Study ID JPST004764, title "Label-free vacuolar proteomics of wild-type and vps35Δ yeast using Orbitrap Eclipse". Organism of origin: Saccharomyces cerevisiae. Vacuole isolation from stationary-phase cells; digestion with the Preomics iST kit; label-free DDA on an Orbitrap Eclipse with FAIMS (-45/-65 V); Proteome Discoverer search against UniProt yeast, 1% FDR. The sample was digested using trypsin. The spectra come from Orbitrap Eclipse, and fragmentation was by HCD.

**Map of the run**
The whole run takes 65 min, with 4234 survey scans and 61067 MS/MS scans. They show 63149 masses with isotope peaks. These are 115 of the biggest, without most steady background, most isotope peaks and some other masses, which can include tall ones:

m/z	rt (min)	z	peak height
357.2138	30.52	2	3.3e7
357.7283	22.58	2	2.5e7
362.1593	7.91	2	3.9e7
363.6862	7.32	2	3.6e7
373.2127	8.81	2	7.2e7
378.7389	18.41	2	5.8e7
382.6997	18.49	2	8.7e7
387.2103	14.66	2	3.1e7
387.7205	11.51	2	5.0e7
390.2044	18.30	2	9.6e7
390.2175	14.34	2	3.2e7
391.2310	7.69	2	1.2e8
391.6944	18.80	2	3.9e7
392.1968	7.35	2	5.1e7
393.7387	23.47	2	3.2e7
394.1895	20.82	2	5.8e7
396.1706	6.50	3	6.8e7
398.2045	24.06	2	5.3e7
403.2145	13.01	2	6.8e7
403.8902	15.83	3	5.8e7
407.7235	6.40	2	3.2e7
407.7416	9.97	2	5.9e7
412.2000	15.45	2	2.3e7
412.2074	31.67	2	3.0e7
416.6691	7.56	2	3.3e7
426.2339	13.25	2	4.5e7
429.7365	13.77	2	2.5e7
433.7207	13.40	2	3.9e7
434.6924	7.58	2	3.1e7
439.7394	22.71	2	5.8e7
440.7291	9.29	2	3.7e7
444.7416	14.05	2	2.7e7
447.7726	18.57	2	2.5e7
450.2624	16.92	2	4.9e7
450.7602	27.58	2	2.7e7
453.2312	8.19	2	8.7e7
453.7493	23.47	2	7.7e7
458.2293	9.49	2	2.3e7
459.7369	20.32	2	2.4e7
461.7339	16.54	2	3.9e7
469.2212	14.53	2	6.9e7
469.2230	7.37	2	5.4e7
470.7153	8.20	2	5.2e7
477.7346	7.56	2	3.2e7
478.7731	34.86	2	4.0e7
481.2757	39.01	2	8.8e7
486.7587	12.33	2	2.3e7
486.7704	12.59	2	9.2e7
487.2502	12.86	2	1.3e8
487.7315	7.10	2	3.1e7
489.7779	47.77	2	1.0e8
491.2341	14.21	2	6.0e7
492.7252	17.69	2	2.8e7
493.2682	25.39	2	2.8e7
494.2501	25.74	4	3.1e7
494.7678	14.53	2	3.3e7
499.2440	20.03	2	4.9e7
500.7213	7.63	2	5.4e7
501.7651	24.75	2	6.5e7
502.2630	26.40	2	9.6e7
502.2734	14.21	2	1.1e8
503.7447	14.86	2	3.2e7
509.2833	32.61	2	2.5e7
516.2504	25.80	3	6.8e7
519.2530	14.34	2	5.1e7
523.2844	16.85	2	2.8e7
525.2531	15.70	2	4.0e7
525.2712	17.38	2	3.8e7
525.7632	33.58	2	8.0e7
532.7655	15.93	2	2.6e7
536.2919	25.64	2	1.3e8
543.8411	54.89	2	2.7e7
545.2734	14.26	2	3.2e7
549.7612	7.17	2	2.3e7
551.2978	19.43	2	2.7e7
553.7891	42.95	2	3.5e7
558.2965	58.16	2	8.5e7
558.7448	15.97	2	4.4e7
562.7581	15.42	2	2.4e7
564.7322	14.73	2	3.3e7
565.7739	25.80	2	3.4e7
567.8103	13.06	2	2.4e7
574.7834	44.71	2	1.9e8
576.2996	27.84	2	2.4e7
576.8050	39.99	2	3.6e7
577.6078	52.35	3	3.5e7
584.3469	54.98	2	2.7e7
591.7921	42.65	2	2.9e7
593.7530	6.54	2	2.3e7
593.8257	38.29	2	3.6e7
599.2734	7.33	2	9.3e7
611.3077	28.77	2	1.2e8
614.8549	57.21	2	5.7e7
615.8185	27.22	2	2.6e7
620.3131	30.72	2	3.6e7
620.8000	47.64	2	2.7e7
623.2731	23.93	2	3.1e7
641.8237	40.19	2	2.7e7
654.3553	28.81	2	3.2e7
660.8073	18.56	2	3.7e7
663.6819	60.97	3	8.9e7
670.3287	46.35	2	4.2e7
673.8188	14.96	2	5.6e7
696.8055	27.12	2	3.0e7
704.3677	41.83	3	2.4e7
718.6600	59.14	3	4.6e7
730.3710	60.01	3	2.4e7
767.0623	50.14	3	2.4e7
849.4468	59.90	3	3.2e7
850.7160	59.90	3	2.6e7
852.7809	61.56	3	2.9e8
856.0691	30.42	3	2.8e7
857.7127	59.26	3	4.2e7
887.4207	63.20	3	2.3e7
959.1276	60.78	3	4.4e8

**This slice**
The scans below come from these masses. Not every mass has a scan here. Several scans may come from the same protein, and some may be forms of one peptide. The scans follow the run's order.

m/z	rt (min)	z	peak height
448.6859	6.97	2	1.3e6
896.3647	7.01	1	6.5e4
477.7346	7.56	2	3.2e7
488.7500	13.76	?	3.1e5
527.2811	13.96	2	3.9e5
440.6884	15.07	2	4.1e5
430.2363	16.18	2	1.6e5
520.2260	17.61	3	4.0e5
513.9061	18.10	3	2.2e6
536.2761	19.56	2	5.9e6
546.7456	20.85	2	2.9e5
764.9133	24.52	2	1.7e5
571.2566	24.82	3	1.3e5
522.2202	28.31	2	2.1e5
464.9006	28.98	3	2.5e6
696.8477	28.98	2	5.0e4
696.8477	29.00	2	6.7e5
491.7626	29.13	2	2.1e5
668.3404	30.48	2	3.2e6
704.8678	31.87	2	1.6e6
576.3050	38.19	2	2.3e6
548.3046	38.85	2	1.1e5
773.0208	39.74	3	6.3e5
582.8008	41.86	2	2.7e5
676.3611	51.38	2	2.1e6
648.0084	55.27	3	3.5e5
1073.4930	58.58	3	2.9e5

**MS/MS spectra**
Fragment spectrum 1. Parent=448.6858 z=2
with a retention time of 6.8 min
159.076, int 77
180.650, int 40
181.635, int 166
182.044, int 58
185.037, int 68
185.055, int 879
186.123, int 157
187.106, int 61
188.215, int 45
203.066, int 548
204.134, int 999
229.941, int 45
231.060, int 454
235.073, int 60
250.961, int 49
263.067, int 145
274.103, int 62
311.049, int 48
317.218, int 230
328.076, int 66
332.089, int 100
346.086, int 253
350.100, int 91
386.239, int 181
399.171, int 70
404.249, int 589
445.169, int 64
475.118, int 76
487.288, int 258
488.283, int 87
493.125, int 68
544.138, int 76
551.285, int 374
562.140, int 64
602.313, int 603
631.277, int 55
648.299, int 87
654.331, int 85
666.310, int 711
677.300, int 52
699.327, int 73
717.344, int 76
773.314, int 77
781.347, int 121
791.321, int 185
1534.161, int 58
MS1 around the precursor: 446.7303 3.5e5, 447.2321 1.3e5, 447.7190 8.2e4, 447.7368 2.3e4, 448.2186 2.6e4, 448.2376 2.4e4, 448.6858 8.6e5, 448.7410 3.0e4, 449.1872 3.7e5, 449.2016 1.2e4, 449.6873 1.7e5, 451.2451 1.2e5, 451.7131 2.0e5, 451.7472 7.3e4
Annotation: 204.134 (y2 +GK), 317.218 (y3 +L), 404.249 (y4 +S), 551.285 (y5 +M[Oxidation]), 666.310 (y6 +D), 231.060 (b2 +DD), 346.086 (b3 +D), 493.125 (b4 +M[Oxidation]), 186.123 (y2-H2O), 187.106 (y2-NH3), 386.239 (y4-H2O), 487.288 (y5-CH4SO), 602.313 (y6-CH4SO), 648.299 (y6-H2O), 717.344 (y7-CH4SO), 328.076 (b3-H2O), 562.140 (b5-H2O), 203.066 (a2), 235.073 (internal-M[Oxidation]S), 263.067 (internal-DM[Oxidation]), 332.089 (internal-DM[Oxidation]S-H2O), 350.100 (internal-DM[Oxidation]S)
Peptide call: DDDM[Oxidation]SLGK [0.99]
Protein: V-type proton ATPase subunit c'' (VMA16, P23968)

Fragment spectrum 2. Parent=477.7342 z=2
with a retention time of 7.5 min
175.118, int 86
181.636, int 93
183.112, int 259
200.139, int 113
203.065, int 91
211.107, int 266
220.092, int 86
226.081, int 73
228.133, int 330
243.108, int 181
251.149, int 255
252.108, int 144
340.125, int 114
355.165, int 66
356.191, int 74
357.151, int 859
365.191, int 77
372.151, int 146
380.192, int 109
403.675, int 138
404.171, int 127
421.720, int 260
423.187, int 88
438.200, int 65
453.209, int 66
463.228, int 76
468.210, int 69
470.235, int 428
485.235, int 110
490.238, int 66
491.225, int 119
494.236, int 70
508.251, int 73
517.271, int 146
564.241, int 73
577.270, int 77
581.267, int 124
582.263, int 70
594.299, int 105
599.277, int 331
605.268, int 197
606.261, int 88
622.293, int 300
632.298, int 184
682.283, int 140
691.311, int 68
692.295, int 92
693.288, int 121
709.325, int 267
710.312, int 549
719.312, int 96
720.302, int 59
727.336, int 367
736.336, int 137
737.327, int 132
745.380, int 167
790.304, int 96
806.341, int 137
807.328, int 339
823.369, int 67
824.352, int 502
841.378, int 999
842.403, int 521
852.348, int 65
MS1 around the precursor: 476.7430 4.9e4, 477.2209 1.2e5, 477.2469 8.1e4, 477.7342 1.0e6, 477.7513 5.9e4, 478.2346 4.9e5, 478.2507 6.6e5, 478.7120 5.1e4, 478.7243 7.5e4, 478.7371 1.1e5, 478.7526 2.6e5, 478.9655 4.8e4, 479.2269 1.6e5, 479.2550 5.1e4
Annotation: 220.092 (y2 +NS), 357.151 (y3 +H), 470.235 (y4 +L), 599.277 (y5 +E), 727.336 (y6 +Q), 841.378 (y7 +N), 228.133 (b2 +IN), 356.191 (b3 +Q), 485.235 (b4 +E), 203.065 (y2-NH3), 340.125 (y3-NH3), 453.209 (y4-NH3), 581.267 (y5-H2O), 709.325 (y6-H2O), 710.312 (y6-NH3), 355.165 (y6-H2O^2), 823.369 (y7-H2O), 824.352 (y7-NH3), 211.107 (b2-NH3), 468.210 (b4-NH3), 200.139 (a2), 243.108 (internal-NQ), 251.149 (internal-LH), 252.108 (internal-HN), 365.191 (internal-LHN), 372.151 (internal-NQE), 380.192 (internal-ELH), 494.236 (internal-ELHN), 508.251 (internal-QELH)
Peptide call: INQELHNS [0.99]
Protein: Endopolyphosphatase (PPN1, Q04119)

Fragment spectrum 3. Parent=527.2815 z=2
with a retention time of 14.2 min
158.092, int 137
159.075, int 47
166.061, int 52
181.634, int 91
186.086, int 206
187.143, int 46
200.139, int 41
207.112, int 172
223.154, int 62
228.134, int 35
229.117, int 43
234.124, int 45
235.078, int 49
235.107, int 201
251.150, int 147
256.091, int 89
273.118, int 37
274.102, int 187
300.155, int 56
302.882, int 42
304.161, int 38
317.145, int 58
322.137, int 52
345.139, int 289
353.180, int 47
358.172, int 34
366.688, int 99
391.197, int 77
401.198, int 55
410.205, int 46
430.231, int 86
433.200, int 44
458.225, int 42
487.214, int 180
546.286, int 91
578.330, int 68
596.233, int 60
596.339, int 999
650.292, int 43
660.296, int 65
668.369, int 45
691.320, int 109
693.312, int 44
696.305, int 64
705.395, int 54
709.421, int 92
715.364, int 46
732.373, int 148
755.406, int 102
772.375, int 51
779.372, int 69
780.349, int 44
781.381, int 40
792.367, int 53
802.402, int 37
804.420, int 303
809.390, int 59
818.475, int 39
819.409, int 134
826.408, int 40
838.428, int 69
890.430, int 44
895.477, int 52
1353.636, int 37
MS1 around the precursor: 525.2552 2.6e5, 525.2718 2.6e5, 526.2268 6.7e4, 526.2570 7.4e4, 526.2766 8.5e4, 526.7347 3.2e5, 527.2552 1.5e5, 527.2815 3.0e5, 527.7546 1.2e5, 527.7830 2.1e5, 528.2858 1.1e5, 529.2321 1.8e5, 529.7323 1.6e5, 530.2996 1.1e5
Annotation: 596.339 (y6), 709.421 (y7 +I), 895.477 (y9 +DA), 159.075 (b2 +AS), 274.102 (b3 +D), 345.139 (b4 +A), 458.225 (b5 +I), 578.330 (y6-H2O), 256.091 (b3-H2O), 317.145 (a4), 430.231 (a5), 300.155 (internal-DAI), 353.180 (internal-PPAS)
Peptide call: ASDAIPPASPK [0.65]
Protein: Inorganic pyrophosphatase (IPP1, P00817), if the peptide is right

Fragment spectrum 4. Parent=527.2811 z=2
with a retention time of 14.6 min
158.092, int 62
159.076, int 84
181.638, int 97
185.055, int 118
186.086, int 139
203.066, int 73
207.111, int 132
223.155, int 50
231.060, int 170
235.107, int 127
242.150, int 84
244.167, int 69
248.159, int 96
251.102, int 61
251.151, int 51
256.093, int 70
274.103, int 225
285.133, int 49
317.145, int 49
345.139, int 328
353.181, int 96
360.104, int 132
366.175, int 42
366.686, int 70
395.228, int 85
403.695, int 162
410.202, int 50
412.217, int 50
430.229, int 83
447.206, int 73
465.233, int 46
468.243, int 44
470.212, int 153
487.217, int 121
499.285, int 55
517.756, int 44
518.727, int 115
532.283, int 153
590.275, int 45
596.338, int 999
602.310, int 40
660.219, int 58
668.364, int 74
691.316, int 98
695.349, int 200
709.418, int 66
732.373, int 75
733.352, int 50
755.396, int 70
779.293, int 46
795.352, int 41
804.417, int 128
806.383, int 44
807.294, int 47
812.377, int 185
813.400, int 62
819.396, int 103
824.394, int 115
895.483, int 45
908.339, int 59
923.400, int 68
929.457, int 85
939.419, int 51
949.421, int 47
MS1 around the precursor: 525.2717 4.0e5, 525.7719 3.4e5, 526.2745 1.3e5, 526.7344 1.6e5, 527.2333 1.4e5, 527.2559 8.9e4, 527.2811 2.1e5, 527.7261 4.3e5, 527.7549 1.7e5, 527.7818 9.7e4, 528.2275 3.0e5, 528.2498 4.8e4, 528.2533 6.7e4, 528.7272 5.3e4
Annotation: 244.167 (y2 +PK), 499.285 (y5 +PAS), 596.338 (y6 +P), 709.418 (y7 +I), 895.483 (y9 +DA), 159.076 (b2 +AS), 274.103 (b3 +D), 345.139 (b4 +A), 256.093 (b3-H2O), 317.145 (a4), 353.181 (internal-PPAS)
Peptide call: ASDAIPPASPK [0.99]
Protein: Inorganic pyrophosphatase (IPP1, P00817)

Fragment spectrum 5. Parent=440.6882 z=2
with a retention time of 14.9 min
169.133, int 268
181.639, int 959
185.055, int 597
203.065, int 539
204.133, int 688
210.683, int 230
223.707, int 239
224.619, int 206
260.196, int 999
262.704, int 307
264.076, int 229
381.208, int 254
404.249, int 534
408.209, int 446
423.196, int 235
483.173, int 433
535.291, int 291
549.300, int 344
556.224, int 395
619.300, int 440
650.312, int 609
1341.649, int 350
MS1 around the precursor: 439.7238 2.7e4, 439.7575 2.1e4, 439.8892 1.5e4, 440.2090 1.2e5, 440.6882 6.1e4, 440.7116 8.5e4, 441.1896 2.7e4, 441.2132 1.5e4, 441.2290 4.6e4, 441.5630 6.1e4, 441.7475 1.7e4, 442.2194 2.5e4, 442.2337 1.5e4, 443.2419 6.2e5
Against scan 1, this peptide measures about 16.00 Da lighter. The peaks in common include scan 1's y2 and y4. Moved by the same mass: scan 1's y5 to 535.291, y6 to 650.312.
Annotation: 204.133 (y2 +GK), 404.249 (y4 +SL), 535.291 (y5 +M), 650.312 (y6 +D), 203.065 (a2)
Peptide call: DDDMSLGK [0.99]
Protein: V-type proton ATPase subunit c'' (VMA16, P23968)

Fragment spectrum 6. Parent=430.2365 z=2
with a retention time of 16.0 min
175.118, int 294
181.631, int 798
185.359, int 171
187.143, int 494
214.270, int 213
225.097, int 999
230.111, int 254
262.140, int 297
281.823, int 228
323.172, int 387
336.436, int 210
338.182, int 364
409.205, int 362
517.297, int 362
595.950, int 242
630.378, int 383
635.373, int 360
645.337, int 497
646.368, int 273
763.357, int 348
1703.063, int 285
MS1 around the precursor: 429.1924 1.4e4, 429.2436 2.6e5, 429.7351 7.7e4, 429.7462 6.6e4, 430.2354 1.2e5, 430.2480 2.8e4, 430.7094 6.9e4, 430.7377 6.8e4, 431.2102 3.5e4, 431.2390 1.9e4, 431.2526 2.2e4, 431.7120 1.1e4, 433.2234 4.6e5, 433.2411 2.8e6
Annotation: 262.140 (y2 +DK), 409.205 (y3 +F), 635.373 (y5 +IL), 225.097 (b2 +SH), 338.182 (b3 +I)
Peptide call: SHILFDK [0.90]
Protein: Oxysterol-binding protein homolog 3 (OSH3, P38713)

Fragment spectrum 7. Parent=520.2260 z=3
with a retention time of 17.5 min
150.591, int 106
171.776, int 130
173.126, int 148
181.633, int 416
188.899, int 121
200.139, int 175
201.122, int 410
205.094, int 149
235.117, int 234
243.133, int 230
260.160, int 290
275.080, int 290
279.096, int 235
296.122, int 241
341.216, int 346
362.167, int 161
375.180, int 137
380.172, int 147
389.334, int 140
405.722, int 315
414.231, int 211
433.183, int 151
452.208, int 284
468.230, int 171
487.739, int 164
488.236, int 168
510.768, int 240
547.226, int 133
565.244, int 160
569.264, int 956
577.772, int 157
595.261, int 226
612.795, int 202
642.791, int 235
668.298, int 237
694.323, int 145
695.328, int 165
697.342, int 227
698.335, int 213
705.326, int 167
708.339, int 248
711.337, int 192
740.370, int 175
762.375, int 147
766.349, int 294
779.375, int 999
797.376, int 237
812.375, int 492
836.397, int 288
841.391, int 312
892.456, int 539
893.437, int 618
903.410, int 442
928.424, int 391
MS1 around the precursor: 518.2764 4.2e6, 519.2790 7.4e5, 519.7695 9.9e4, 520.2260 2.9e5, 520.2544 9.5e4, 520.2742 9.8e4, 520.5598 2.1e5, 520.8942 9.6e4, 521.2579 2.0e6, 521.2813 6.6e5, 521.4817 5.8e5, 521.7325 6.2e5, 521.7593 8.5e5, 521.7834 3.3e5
Annotation: 296.122 (y2 +NY), 433.183 (y3 +H), 766.349 (y6 +GYI), 903.410 (y7 +H), 452.208 (y7^2), 569.264 (y9^2 +PH), 642.791 (y10^2 +F), 275.080 (b2 +NC[Carbamidomethyl]), 279.096 (y2-NH3)
Peptide call: NC[Carbamidomethyl]FPHHGYIHNY [0.99]
Protein: Inorganic pyrophosphatase (IPP1, P00817)

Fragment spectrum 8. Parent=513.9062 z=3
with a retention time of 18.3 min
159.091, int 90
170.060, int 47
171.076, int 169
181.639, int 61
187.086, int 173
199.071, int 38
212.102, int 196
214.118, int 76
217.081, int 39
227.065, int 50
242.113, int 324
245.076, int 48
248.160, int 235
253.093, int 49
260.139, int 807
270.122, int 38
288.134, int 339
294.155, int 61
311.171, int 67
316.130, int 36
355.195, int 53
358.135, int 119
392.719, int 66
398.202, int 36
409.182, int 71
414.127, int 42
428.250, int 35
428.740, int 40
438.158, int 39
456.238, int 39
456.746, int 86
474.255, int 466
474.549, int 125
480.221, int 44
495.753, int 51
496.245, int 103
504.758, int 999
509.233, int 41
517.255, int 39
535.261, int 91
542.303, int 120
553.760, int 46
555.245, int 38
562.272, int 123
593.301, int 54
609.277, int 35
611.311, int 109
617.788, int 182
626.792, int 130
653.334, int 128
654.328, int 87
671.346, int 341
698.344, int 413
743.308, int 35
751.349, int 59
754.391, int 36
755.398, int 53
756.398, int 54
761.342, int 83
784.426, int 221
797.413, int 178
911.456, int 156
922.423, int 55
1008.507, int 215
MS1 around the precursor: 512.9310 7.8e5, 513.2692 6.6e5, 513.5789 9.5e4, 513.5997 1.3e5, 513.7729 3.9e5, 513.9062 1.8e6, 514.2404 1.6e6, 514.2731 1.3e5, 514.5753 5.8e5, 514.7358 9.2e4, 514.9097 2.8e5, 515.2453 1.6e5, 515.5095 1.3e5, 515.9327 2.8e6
Annotation: 248.160 (y2 +TK), 474.255 (y4 +PE), 611.311 (y5 +H), 698.344 (y6 +S), 797.413 (y7 +V), 911.456 (y8 +N), 1008.507 (y9 +P), 504.758 (y9^2), 562.272 (y10^2 +D), 626.792 (y11^2 +E), 480.221 (y12^3 +W), 288.134 (b2 +TW), 593.301 (y5-H2O), 495.753 (y9-H2O^2), 496.245 (y9-NH3^2), 553.760 (y10-NH3^2), 617.788 (y11-H2O^2), 270.122 (b2-H2O), 260.139 (a2), 212.102 (internal-PN), 214.118 (internal-NV), 217.081 (internal-ED-CO), 227.065 (internal-ED-H2O), 245.076 (internal-ED), 311.171 (internal-PNV), 316.130 (internal-WE), 398.202 (internal-PNVS), 535.261 (internal-PNVSH), 159.091 (imm(W))
Peptide call: TWEDPNVSHPETK [0.99]
Protein: Inorganic pyrophosphatase (IPP1, P00817)

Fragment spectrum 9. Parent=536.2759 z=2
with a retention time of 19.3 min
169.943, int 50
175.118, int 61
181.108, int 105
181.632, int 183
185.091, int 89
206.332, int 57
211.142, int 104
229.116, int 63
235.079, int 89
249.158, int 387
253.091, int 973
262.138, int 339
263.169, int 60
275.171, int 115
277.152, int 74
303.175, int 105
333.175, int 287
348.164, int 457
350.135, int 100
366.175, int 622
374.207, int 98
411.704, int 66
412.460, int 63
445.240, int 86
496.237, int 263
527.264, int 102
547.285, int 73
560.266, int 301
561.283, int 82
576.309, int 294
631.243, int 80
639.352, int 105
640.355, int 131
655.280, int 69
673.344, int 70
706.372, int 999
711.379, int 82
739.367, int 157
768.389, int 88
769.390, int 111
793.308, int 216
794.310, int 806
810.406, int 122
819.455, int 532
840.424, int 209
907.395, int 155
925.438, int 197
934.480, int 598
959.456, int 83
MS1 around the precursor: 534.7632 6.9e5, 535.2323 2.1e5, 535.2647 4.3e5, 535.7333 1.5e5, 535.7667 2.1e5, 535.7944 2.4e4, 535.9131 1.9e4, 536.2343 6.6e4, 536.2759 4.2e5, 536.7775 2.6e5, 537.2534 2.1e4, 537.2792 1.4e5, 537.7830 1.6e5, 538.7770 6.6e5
Annotation: 262.138 (y2 +DK), 333.175 (y3 +A), 496.237 (y4 +Y), 706.372 (y6 +PL), 819.455 (y7 +I), 934.480 (y8 +D), 253.091 (b2 +HD), 366.175 (b3 +I), 576.309 (b5 +PL), 739.367 (b6 +Y), 810.406 (b7 +A), 925.438 (b8 +D), 235.079 (b2-H2O), 348.164 (b3-H2O), 711.379 (a6), 527.264 (parent-H2O^2), 211.142 (internal-IP), 229.116 (internal-DI), 249.158 (internal-LY-CO), 277.152 (internal-LY), 350.135 (internal-YAD), 374.207 (internal-PLY), 445.240 (internal-PLYA), 560.266 (internal-PLYAD)
Peptide call: HDIPLYADK [0.99]
Protein: Inorganic pyrophosphatase (IPP1, P00817)

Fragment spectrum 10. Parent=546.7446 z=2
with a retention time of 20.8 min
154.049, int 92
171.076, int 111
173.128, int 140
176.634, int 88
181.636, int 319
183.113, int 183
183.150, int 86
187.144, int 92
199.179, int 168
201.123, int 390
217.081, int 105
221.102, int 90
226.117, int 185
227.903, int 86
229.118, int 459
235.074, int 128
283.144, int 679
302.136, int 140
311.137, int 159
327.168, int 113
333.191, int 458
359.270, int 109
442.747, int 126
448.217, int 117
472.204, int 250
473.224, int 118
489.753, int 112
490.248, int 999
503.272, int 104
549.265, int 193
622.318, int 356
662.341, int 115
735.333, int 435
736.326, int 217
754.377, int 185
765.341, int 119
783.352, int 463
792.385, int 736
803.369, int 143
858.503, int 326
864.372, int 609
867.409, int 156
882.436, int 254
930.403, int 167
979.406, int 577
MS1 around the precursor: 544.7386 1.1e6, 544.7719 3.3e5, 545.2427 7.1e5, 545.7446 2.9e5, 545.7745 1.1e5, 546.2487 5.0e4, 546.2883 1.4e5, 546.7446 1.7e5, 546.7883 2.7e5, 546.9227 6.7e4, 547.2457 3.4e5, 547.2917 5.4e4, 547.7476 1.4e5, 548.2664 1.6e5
Annotation: 333.191 (y2 +WK), 448.217 (y3 +D), 549.265 (y4 +T), 735.333 (y6 +GE), 864.372 (y7 +E), 979.406 (y8 +D), 229.118 (b2 +LD), 201.123 (a2)
Peptide call: LDEGETDWK [0.99]
Protein: Inorganic pyrophosphatase (IPP1, P00817)

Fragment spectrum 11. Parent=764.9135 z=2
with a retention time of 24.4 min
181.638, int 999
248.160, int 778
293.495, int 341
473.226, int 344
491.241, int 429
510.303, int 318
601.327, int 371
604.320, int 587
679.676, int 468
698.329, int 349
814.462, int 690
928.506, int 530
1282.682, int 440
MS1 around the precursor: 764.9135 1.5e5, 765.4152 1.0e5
Annotation: 248.160 (y2 +TK), 491.241 (y4 +QD), 604.320 (y5 +I), 814.462 (y7 +PI), 928.506 (y8 +N), 601.327 (b5), 473.226 (y4-H2O), 698.329 (b6-NH3)
Peptide call: KEETLNPIIQDTK [0.90]
Protein: Inorganic pyrophosphatase (IPP1, P00817)

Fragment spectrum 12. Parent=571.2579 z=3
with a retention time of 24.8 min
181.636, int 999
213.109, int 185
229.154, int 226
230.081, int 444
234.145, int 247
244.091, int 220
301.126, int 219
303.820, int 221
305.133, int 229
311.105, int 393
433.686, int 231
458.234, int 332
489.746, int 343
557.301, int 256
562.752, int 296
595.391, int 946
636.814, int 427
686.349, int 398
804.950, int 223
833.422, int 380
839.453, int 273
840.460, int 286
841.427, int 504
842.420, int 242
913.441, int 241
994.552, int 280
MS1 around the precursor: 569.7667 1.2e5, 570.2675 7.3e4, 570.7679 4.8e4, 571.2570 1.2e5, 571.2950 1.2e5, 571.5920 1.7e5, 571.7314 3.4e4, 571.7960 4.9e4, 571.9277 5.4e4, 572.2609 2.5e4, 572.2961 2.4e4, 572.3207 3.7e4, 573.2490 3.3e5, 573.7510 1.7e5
Annotation: 234.145 (y2 +SK), 458.234 (y4 +HS), 557.301 (y5 +V), 686.349 (y6 +E), 833.422 (y7 +F), 636.814 (y11^2), 311.105 (b2 +YM[Oxidation])
Peptide call: YM[Oxidation]EPVNEFEVHSSK [0.99]
Protein: Oxysterol-binding protein homolog 3 (OSH3, P38713)

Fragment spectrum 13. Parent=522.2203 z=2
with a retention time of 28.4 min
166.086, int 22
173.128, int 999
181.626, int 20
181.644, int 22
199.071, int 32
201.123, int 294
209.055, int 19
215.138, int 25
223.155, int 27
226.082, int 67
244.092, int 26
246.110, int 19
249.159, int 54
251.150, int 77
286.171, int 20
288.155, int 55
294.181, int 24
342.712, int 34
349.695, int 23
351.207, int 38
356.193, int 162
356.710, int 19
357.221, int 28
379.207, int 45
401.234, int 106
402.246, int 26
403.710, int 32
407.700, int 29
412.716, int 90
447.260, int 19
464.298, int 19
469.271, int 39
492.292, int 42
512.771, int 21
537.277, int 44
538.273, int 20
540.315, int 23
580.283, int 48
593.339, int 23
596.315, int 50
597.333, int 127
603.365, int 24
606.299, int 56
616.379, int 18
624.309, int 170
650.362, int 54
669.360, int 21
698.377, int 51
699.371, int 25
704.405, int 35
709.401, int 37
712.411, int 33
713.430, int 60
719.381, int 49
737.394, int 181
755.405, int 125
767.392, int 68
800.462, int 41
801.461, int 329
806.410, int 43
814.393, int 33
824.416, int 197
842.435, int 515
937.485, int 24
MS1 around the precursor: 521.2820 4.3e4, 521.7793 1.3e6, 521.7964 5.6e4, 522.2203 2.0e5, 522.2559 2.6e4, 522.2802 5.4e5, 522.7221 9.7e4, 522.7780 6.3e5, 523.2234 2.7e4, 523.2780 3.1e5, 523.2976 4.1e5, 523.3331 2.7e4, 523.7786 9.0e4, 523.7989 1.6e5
Annotation: 166.086 (y1 +F), 294.181 (y2 +K), 351.207 (y3 +G), 447.260 (y4-NH3)
Peptide call: DDDM[Oxidation]SLGKF [0.30]
Protein: V-type proton ATPase subunit c'' (VMA16, P23968), if the peptide is right

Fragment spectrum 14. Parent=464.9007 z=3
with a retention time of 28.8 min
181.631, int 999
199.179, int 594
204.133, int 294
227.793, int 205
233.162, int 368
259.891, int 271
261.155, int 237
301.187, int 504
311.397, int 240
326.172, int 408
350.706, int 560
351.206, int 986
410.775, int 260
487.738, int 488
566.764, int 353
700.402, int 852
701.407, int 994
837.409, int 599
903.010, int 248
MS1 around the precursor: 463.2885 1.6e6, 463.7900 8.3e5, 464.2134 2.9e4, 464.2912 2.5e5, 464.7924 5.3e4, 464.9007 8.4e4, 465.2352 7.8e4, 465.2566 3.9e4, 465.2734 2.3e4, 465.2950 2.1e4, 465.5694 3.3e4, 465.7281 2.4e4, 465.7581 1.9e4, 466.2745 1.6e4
Annotation: 204.133 (y2 +GK), 351.206 (y3 +F), 837.409 (y8), 487.738 (y9^2 +H), 566.764 (y11^2 +TG), 261.155 (b2 +LF), 233.162 (a2)
Peptide call: LFTGHGSDINFGK [0.90]
Protein: V-type proton ATPase subunit c'' (VMA16, P23968)

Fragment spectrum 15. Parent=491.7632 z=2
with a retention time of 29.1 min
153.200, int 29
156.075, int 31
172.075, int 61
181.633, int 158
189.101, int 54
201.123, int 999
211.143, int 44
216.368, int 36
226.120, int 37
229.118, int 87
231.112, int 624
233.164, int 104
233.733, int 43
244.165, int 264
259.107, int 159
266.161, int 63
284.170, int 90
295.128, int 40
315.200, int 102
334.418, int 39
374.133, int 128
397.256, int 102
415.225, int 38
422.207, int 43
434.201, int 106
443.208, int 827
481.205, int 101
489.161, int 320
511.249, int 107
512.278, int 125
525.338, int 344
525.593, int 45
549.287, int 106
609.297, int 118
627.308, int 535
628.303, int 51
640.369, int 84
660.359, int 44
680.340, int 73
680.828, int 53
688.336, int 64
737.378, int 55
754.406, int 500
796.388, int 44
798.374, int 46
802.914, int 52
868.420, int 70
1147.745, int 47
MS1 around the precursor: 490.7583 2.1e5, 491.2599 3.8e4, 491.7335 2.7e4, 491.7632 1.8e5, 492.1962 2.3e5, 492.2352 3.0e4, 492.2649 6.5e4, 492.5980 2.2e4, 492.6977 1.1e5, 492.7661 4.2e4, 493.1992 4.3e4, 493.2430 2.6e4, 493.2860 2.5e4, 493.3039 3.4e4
Annotation: 244.165 (y2 +PK), 315.200 (y3 +A), 525.338 (y5 +PL), 640.369 (y6 +D), 754.406 (y7 +N), 229.118 (b2 +DI), 737.378 (y7-NH3), 201.123 (a2)
Peptide call: DINDPLAPK [0.99]
Protein: Inorganic pyrophosphatase (IPP1, P00817)

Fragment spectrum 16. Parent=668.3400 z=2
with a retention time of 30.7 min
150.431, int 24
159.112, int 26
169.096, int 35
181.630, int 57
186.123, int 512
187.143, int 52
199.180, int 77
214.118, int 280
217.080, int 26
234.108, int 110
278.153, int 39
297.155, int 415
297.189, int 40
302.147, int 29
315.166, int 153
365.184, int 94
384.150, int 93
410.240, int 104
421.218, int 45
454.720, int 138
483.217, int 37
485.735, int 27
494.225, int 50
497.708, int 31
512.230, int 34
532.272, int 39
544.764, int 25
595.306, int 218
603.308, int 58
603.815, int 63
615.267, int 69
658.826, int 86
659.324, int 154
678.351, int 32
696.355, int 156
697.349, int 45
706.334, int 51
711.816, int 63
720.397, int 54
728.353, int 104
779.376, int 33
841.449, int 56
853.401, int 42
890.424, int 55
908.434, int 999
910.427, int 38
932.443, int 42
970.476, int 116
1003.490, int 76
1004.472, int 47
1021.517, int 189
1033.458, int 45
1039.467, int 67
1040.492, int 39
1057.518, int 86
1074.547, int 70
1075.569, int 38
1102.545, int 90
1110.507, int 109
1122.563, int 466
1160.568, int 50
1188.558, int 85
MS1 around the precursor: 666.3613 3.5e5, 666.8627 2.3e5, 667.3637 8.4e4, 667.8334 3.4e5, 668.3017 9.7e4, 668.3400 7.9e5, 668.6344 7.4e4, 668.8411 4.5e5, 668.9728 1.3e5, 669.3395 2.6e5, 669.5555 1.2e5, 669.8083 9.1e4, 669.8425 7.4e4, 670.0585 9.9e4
Annotation: 595.306 (y5), 696.355 (y6 +T), 908.434 (y8 +PD), 454.720 (y8^2), 1021.517 (y9 +L), 1122.563 (y10 +T), 214.118 (b2 +NV), 315.166 (b3 +T), 1102.545 (b10), 890.424 (y8-H2O), 297.155 (b3-H2O), 410.240 (b4-H2O), 186.123 (a2), 1074.547 (a10), 217.080 (internal-DT), 512.230 (internal-PDTPT)
Peptide call: NVTLPDTPTYSK [0.99]
Protein: Inorganic pyrophosphatase (IPP1, P00817)

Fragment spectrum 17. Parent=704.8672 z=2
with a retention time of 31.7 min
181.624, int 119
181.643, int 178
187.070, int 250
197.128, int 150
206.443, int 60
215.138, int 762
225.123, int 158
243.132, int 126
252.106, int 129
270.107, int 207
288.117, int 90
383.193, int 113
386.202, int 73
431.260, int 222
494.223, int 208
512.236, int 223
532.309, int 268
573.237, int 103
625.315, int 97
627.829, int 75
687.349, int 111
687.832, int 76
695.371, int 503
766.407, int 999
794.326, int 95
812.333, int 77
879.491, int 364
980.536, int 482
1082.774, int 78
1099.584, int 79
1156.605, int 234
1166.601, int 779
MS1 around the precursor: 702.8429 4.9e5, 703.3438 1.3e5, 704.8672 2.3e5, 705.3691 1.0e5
Annotation: 431.260 (y4), 532.309 (y5 +T), 695.371 (y6 +Y), 766.407 (y7 +A), 879.491 (y8 +I), 980.536 (y9 +T), 1166.601 (y11 +GE), 243.132 (b2 +EI), 225.123 (b2-H2O), 512.236 (b5-H2O), 625.315 (b6-H2O), 215.138 (a2), 187.070 (internal-GE), 270.107 (internal-GET-H2O), 288.117 (internal-GET), 386.202 (internal-TGQV)
Peptide call: EIGETIAYTGQVK [0.99]
Protein: Inorganic pyrophosphatase (IPP1, P00817)

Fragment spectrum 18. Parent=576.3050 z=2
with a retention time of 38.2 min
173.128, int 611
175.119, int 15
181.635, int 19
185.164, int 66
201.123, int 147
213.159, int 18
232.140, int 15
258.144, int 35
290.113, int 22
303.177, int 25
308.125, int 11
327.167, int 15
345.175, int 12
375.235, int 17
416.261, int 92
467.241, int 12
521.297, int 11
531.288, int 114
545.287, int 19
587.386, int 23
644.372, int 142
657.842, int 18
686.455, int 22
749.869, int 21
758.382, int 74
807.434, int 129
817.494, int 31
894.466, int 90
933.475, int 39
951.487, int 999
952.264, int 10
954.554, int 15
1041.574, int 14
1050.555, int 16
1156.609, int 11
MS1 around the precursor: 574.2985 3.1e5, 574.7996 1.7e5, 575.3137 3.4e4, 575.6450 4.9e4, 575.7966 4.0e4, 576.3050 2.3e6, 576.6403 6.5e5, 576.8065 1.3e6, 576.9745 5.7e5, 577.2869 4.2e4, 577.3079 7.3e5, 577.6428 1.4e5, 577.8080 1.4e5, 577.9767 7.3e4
Annotation: 175.119 (y1 +R), 232.140 (y2 +G), 303.177 (y3 +A), 416.261 (y4 +L), 531.288 (y5 +D), 644.372 (y6 +L), 807.434 (y7 +Y), 894.466 (y8 +S), 951.487 (y9 +G), 1050.555 (y10 +V), 201.123 (b2 +TV), 258.144 (b3 +G), 345.175 (b4 +S), 933.475 (y9-H2O), 467.241 (y9-H2O^2), 327.167 (b4-H2O), 173.128 (a2), 290.113 (internal-GSY-H2O), 308.125 (internal-GSY)
Peptide call: TVGSYLDLAGR [0.99]
Protein: Endopolyphosphatase (PPN1, Q04119)

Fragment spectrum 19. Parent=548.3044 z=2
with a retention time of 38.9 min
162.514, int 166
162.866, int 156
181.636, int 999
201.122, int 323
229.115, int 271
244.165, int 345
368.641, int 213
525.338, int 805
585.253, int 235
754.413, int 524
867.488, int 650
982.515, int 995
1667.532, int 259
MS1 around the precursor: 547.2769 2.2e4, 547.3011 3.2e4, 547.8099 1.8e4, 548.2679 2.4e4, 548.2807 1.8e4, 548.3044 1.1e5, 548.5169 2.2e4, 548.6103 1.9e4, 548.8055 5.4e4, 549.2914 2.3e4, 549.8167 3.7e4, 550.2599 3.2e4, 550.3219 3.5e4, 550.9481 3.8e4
Against scan 15, this peptide measures about 113.08 Da heavier. Recurring here: scan 15's y2, y5 and y7.
Annotation: 244.165 (y2 +PK), 525.338 (y5 +PLA), 754.413 (y7 +ND), 867.488 (y8 +I), 982.515 (y9 +D), 229.115 (b2 +ID), 201.122 (a2)
Peptide call: IDINDPLAPK [0.99]
Protein: Inorganic pyrophosphatase (IPP1, P00817)

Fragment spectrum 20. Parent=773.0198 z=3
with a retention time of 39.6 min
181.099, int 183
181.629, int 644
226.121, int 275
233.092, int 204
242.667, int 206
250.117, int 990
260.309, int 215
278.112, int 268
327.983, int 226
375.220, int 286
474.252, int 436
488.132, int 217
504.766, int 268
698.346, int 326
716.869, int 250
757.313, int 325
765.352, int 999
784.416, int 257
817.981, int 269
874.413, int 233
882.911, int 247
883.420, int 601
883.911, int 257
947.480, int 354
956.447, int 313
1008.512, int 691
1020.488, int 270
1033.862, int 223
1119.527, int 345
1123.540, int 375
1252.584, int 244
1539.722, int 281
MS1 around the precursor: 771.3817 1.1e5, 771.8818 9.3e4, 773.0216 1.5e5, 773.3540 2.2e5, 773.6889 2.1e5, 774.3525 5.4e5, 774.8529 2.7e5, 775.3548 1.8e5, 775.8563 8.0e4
Compared with scan 8, this peptide measures about 777.34 Da heavier. Recurring here: scan 8's y4, y6, y9 and y9^2.
Annotation: 474.252 (y4), 698.346 (y6 +SH), 1008.512 (y9 +PNV), 504.766 (y9^2), 1123.540 (y10 +D), 1252.584 (y11 +E), 1539.722 (y13 +TW), 882.911 (y15^2 +PQ), 956.447 (y16^2 +F), 1020.488 (y18^2 +GA), 278.112 (b2 +NY), 874.413 (y15-NH3^2), 250.117 (a2), 226.121 (internal-PQ), 757.313 (internal-PQTWED)
Peptide call: NYGAFPQTWEDPNVSHPETK [0.90]
Protein: Inorganic pyrophosphatase (IPP1, P00817)

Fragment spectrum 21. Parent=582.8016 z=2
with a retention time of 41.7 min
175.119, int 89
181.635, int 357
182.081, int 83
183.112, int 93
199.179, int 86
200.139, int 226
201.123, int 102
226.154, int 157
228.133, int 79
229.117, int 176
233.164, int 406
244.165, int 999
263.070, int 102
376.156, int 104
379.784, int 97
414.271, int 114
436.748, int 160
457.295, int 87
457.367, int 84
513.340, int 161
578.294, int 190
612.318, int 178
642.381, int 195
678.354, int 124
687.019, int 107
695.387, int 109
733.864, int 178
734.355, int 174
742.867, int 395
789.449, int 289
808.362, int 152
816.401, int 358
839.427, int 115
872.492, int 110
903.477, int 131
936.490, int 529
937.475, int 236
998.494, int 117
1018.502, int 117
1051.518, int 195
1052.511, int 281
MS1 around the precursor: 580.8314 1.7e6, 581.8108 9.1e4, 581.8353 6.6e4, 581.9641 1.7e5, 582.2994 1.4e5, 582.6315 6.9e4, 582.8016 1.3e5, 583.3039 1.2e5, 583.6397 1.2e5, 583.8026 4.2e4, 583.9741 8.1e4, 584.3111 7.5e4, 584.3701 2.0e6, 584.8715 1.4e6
Annotation: 244.165 (y2 +PK), 414.271 (y4 +GI), 513.340 (y5 +V), 642.381 (y6 +E), 789.449 (y7 +F), 936.490 (y8 +M[Oxidation]), 1051.518 (y9 +D), 229.117 (b2 +LD), 376.156 (b3 +M[Oxidation]), 808.362 (b7), 1018.502 (b9 +IP), 226.154 (y2-H2O), 872.492 (y8-CH4SO), 201.123 (a2)
Peptide call: LDM[Oxidation]FEVGIPK [0.99]
Protein: Guanine nucleotide exchange factor SRM1 (SRM1, P21827)

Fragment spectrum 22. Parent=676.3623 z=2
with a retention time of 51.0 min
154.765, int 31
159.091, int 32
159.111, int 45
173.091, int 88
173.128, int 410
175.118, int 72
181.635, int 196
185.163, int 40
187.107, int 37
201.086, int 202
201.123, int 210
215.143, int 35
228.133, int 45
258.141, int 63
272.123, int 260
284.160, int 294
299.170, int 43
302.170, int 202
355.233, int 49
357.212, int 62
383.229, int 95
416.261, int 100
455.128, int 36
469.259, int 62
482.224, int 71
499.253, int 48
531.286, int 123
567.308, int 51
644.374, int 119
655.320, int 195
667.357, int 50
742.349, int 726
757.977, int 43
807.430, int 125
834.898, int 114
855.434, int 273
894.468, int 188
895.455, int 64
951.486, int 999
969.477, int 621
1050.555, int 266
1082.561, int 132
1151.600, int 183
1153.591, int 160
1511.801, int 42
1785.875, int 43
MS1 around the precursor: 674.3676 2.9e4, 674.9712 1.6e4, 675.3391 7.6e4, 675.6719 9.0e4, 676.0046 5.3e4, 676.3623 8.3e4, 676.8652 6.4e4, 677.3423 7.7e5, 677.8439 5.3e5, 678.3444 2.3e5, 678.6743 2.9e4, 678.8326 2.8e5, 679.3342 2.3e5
Compared with scan 18, this peptide measures about 200.11 Da heavier. Recurring here: scan 18's y1, y4, y5, y6, y7, y8, y9 and y10.
Annotation: 175.118 (y1 +R), 416.261 (y4 +LAG), 531.286 (y5 +D), 644.374 (y6 +L), 807.430 (y7 +Y), 894.468 (y8 +S), 951.486 (y9 +G), 1050.555 (y10 +V), 1151.600 (y11 +T), 201.123 (b2 +SL), 302.170 (b3 +T), 284.160 (b3-H2O), 383.229 (b4-H2O), 173.128 (a2), 667.357 (parent-H2O^2), 258.141 (internal-TVG)
Peptide call: SLTVGSYLDLAGR [0.99]
Protein: Endopolyphosphatase (PPN1, Q04119)

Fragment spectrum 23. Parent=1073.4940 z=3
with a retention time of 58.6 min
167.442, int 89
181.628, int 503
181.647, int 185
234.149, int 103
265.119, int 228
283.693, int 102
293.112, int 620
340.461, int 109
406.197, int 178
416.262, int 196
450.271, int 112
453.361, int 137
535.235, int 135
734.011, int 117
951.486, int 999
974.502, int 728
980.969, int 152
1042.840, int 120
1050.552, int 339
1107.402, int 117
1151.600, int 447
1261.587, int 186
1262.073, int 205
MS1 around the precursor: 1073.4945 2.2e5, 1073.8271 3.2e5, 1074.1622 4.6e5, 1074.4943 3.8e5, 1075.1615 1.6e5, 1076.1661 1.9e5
Against scan 22, the neutral mass is about 1866.75 Da heavier. The peaks in common include that scan's y4, y9, y10 and y11.
Annotation: 416.262 (y4), 951.486 (y9), 1050.552 (y10 +V), 1151.600 (y11 +T), 980.969 (y18^2), 293.112 (b2 +YE), 406.197 (b3 +I), 535.235 (b4 +E), 265.119 (a2)
Peptide call: YEIEYTSDEKPYSM[Oxidation]DSLTVGSYLDLAGR [0.90]
Protein: Endopolyphosphatase (PPN1, Q04119)

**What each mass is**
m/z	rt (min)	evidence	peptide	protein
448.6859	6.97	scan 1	DDDM[Oxidation]SLGK	VMA16
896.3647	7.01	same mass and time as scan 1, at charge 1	DDDM[Oxidation]SLGK	VMA16
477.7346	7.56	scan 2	INQELHNS	PPN1
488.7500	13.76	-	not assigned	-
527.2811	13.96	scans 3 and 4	ASDAIPPASPK	IPP1
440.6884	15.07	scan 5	DDDMSLGK	VMA16
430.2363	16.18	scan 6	SHILFDK	OSH3
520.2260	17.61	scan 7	NC[Carbamidomethyl]FPHHGYIHNY	IPP1
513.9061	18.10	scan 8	TWEDPNVSHPETK	IPP1
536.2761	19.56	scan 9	HDIPLYADK	IPP1
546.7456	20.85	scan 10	LDEGETDWK	IPP1
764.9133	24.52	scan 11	KEETLNPIIQDTK	IPP1
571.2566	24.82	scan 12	YM[Oxidation]EPVNEFEVHSSK	OSH3
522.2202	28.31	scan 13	DDDM[Oxidation]SLGKF (only a guess)	VMA16, if the peptide is right
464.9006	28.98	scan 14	LFTGHGSDINFGK	VMA16
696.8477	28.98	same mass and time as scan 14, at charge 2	LFTGHGSDINFGK	VMA16
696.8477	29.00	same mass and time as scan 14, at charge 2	LFTGHGSDINFGK	VMA16
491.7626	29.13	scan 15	DINDPLAPK	IPP1
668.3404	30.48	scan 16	NVTLPDTPTYSK	IPP1
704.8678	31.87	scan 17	EIGETIAYTGQVK	IPP1
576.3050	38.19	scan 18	TVGSYLDLAGR	PPN1
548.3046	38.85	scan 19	IDINDPLAPK	IPP1
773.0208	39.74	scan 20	NYGAFPQTWEDPNVSHPETK	IPP1
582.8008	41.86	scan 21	LDM[Oxidation]FEVGIPK	SRM1
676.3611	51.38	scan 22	SLTVGSYLDLAGR	PPN1
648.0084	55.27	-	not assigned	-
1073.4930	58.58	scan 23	YEIEYTSDEKPYSM[Oxidation]DSLTVGSYLDLAGR	PPN1

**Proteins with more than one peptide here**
- Scans 1, 5 and 14: 2 peptides of V-type proton ATPase subunit c'' (VMA16, P23968). These scans cover residues 7-14 and 37-49 of its 213 residues. Scan 13 may belong here too.
- Scans 2, 18, 22 and 23: 4 peptides of Endopolyphosphatase (PPN1, Q04119). These scans cover residues 606-613 and 623-650 of its 674 residues.
- Scans 4, 7, 8, 9, 10, 11, 15, 16, 17, 19 and 20: 11 peptides of Inorganic pyrophosphatase (IPP1, P00817). These scans cover residues 31-39, 62-74, 83-112, 124-136, 147-155, 159-168, 245-256 and 258-268 of its 287 residues. Scan 3 may belong here too.
- Scans 6 and 12: 2 peptides of Oxysterol-binding protein homolog 3 (OSH3, P38713). These scans cover residues 813-826 and 830-836 of its 996 residues.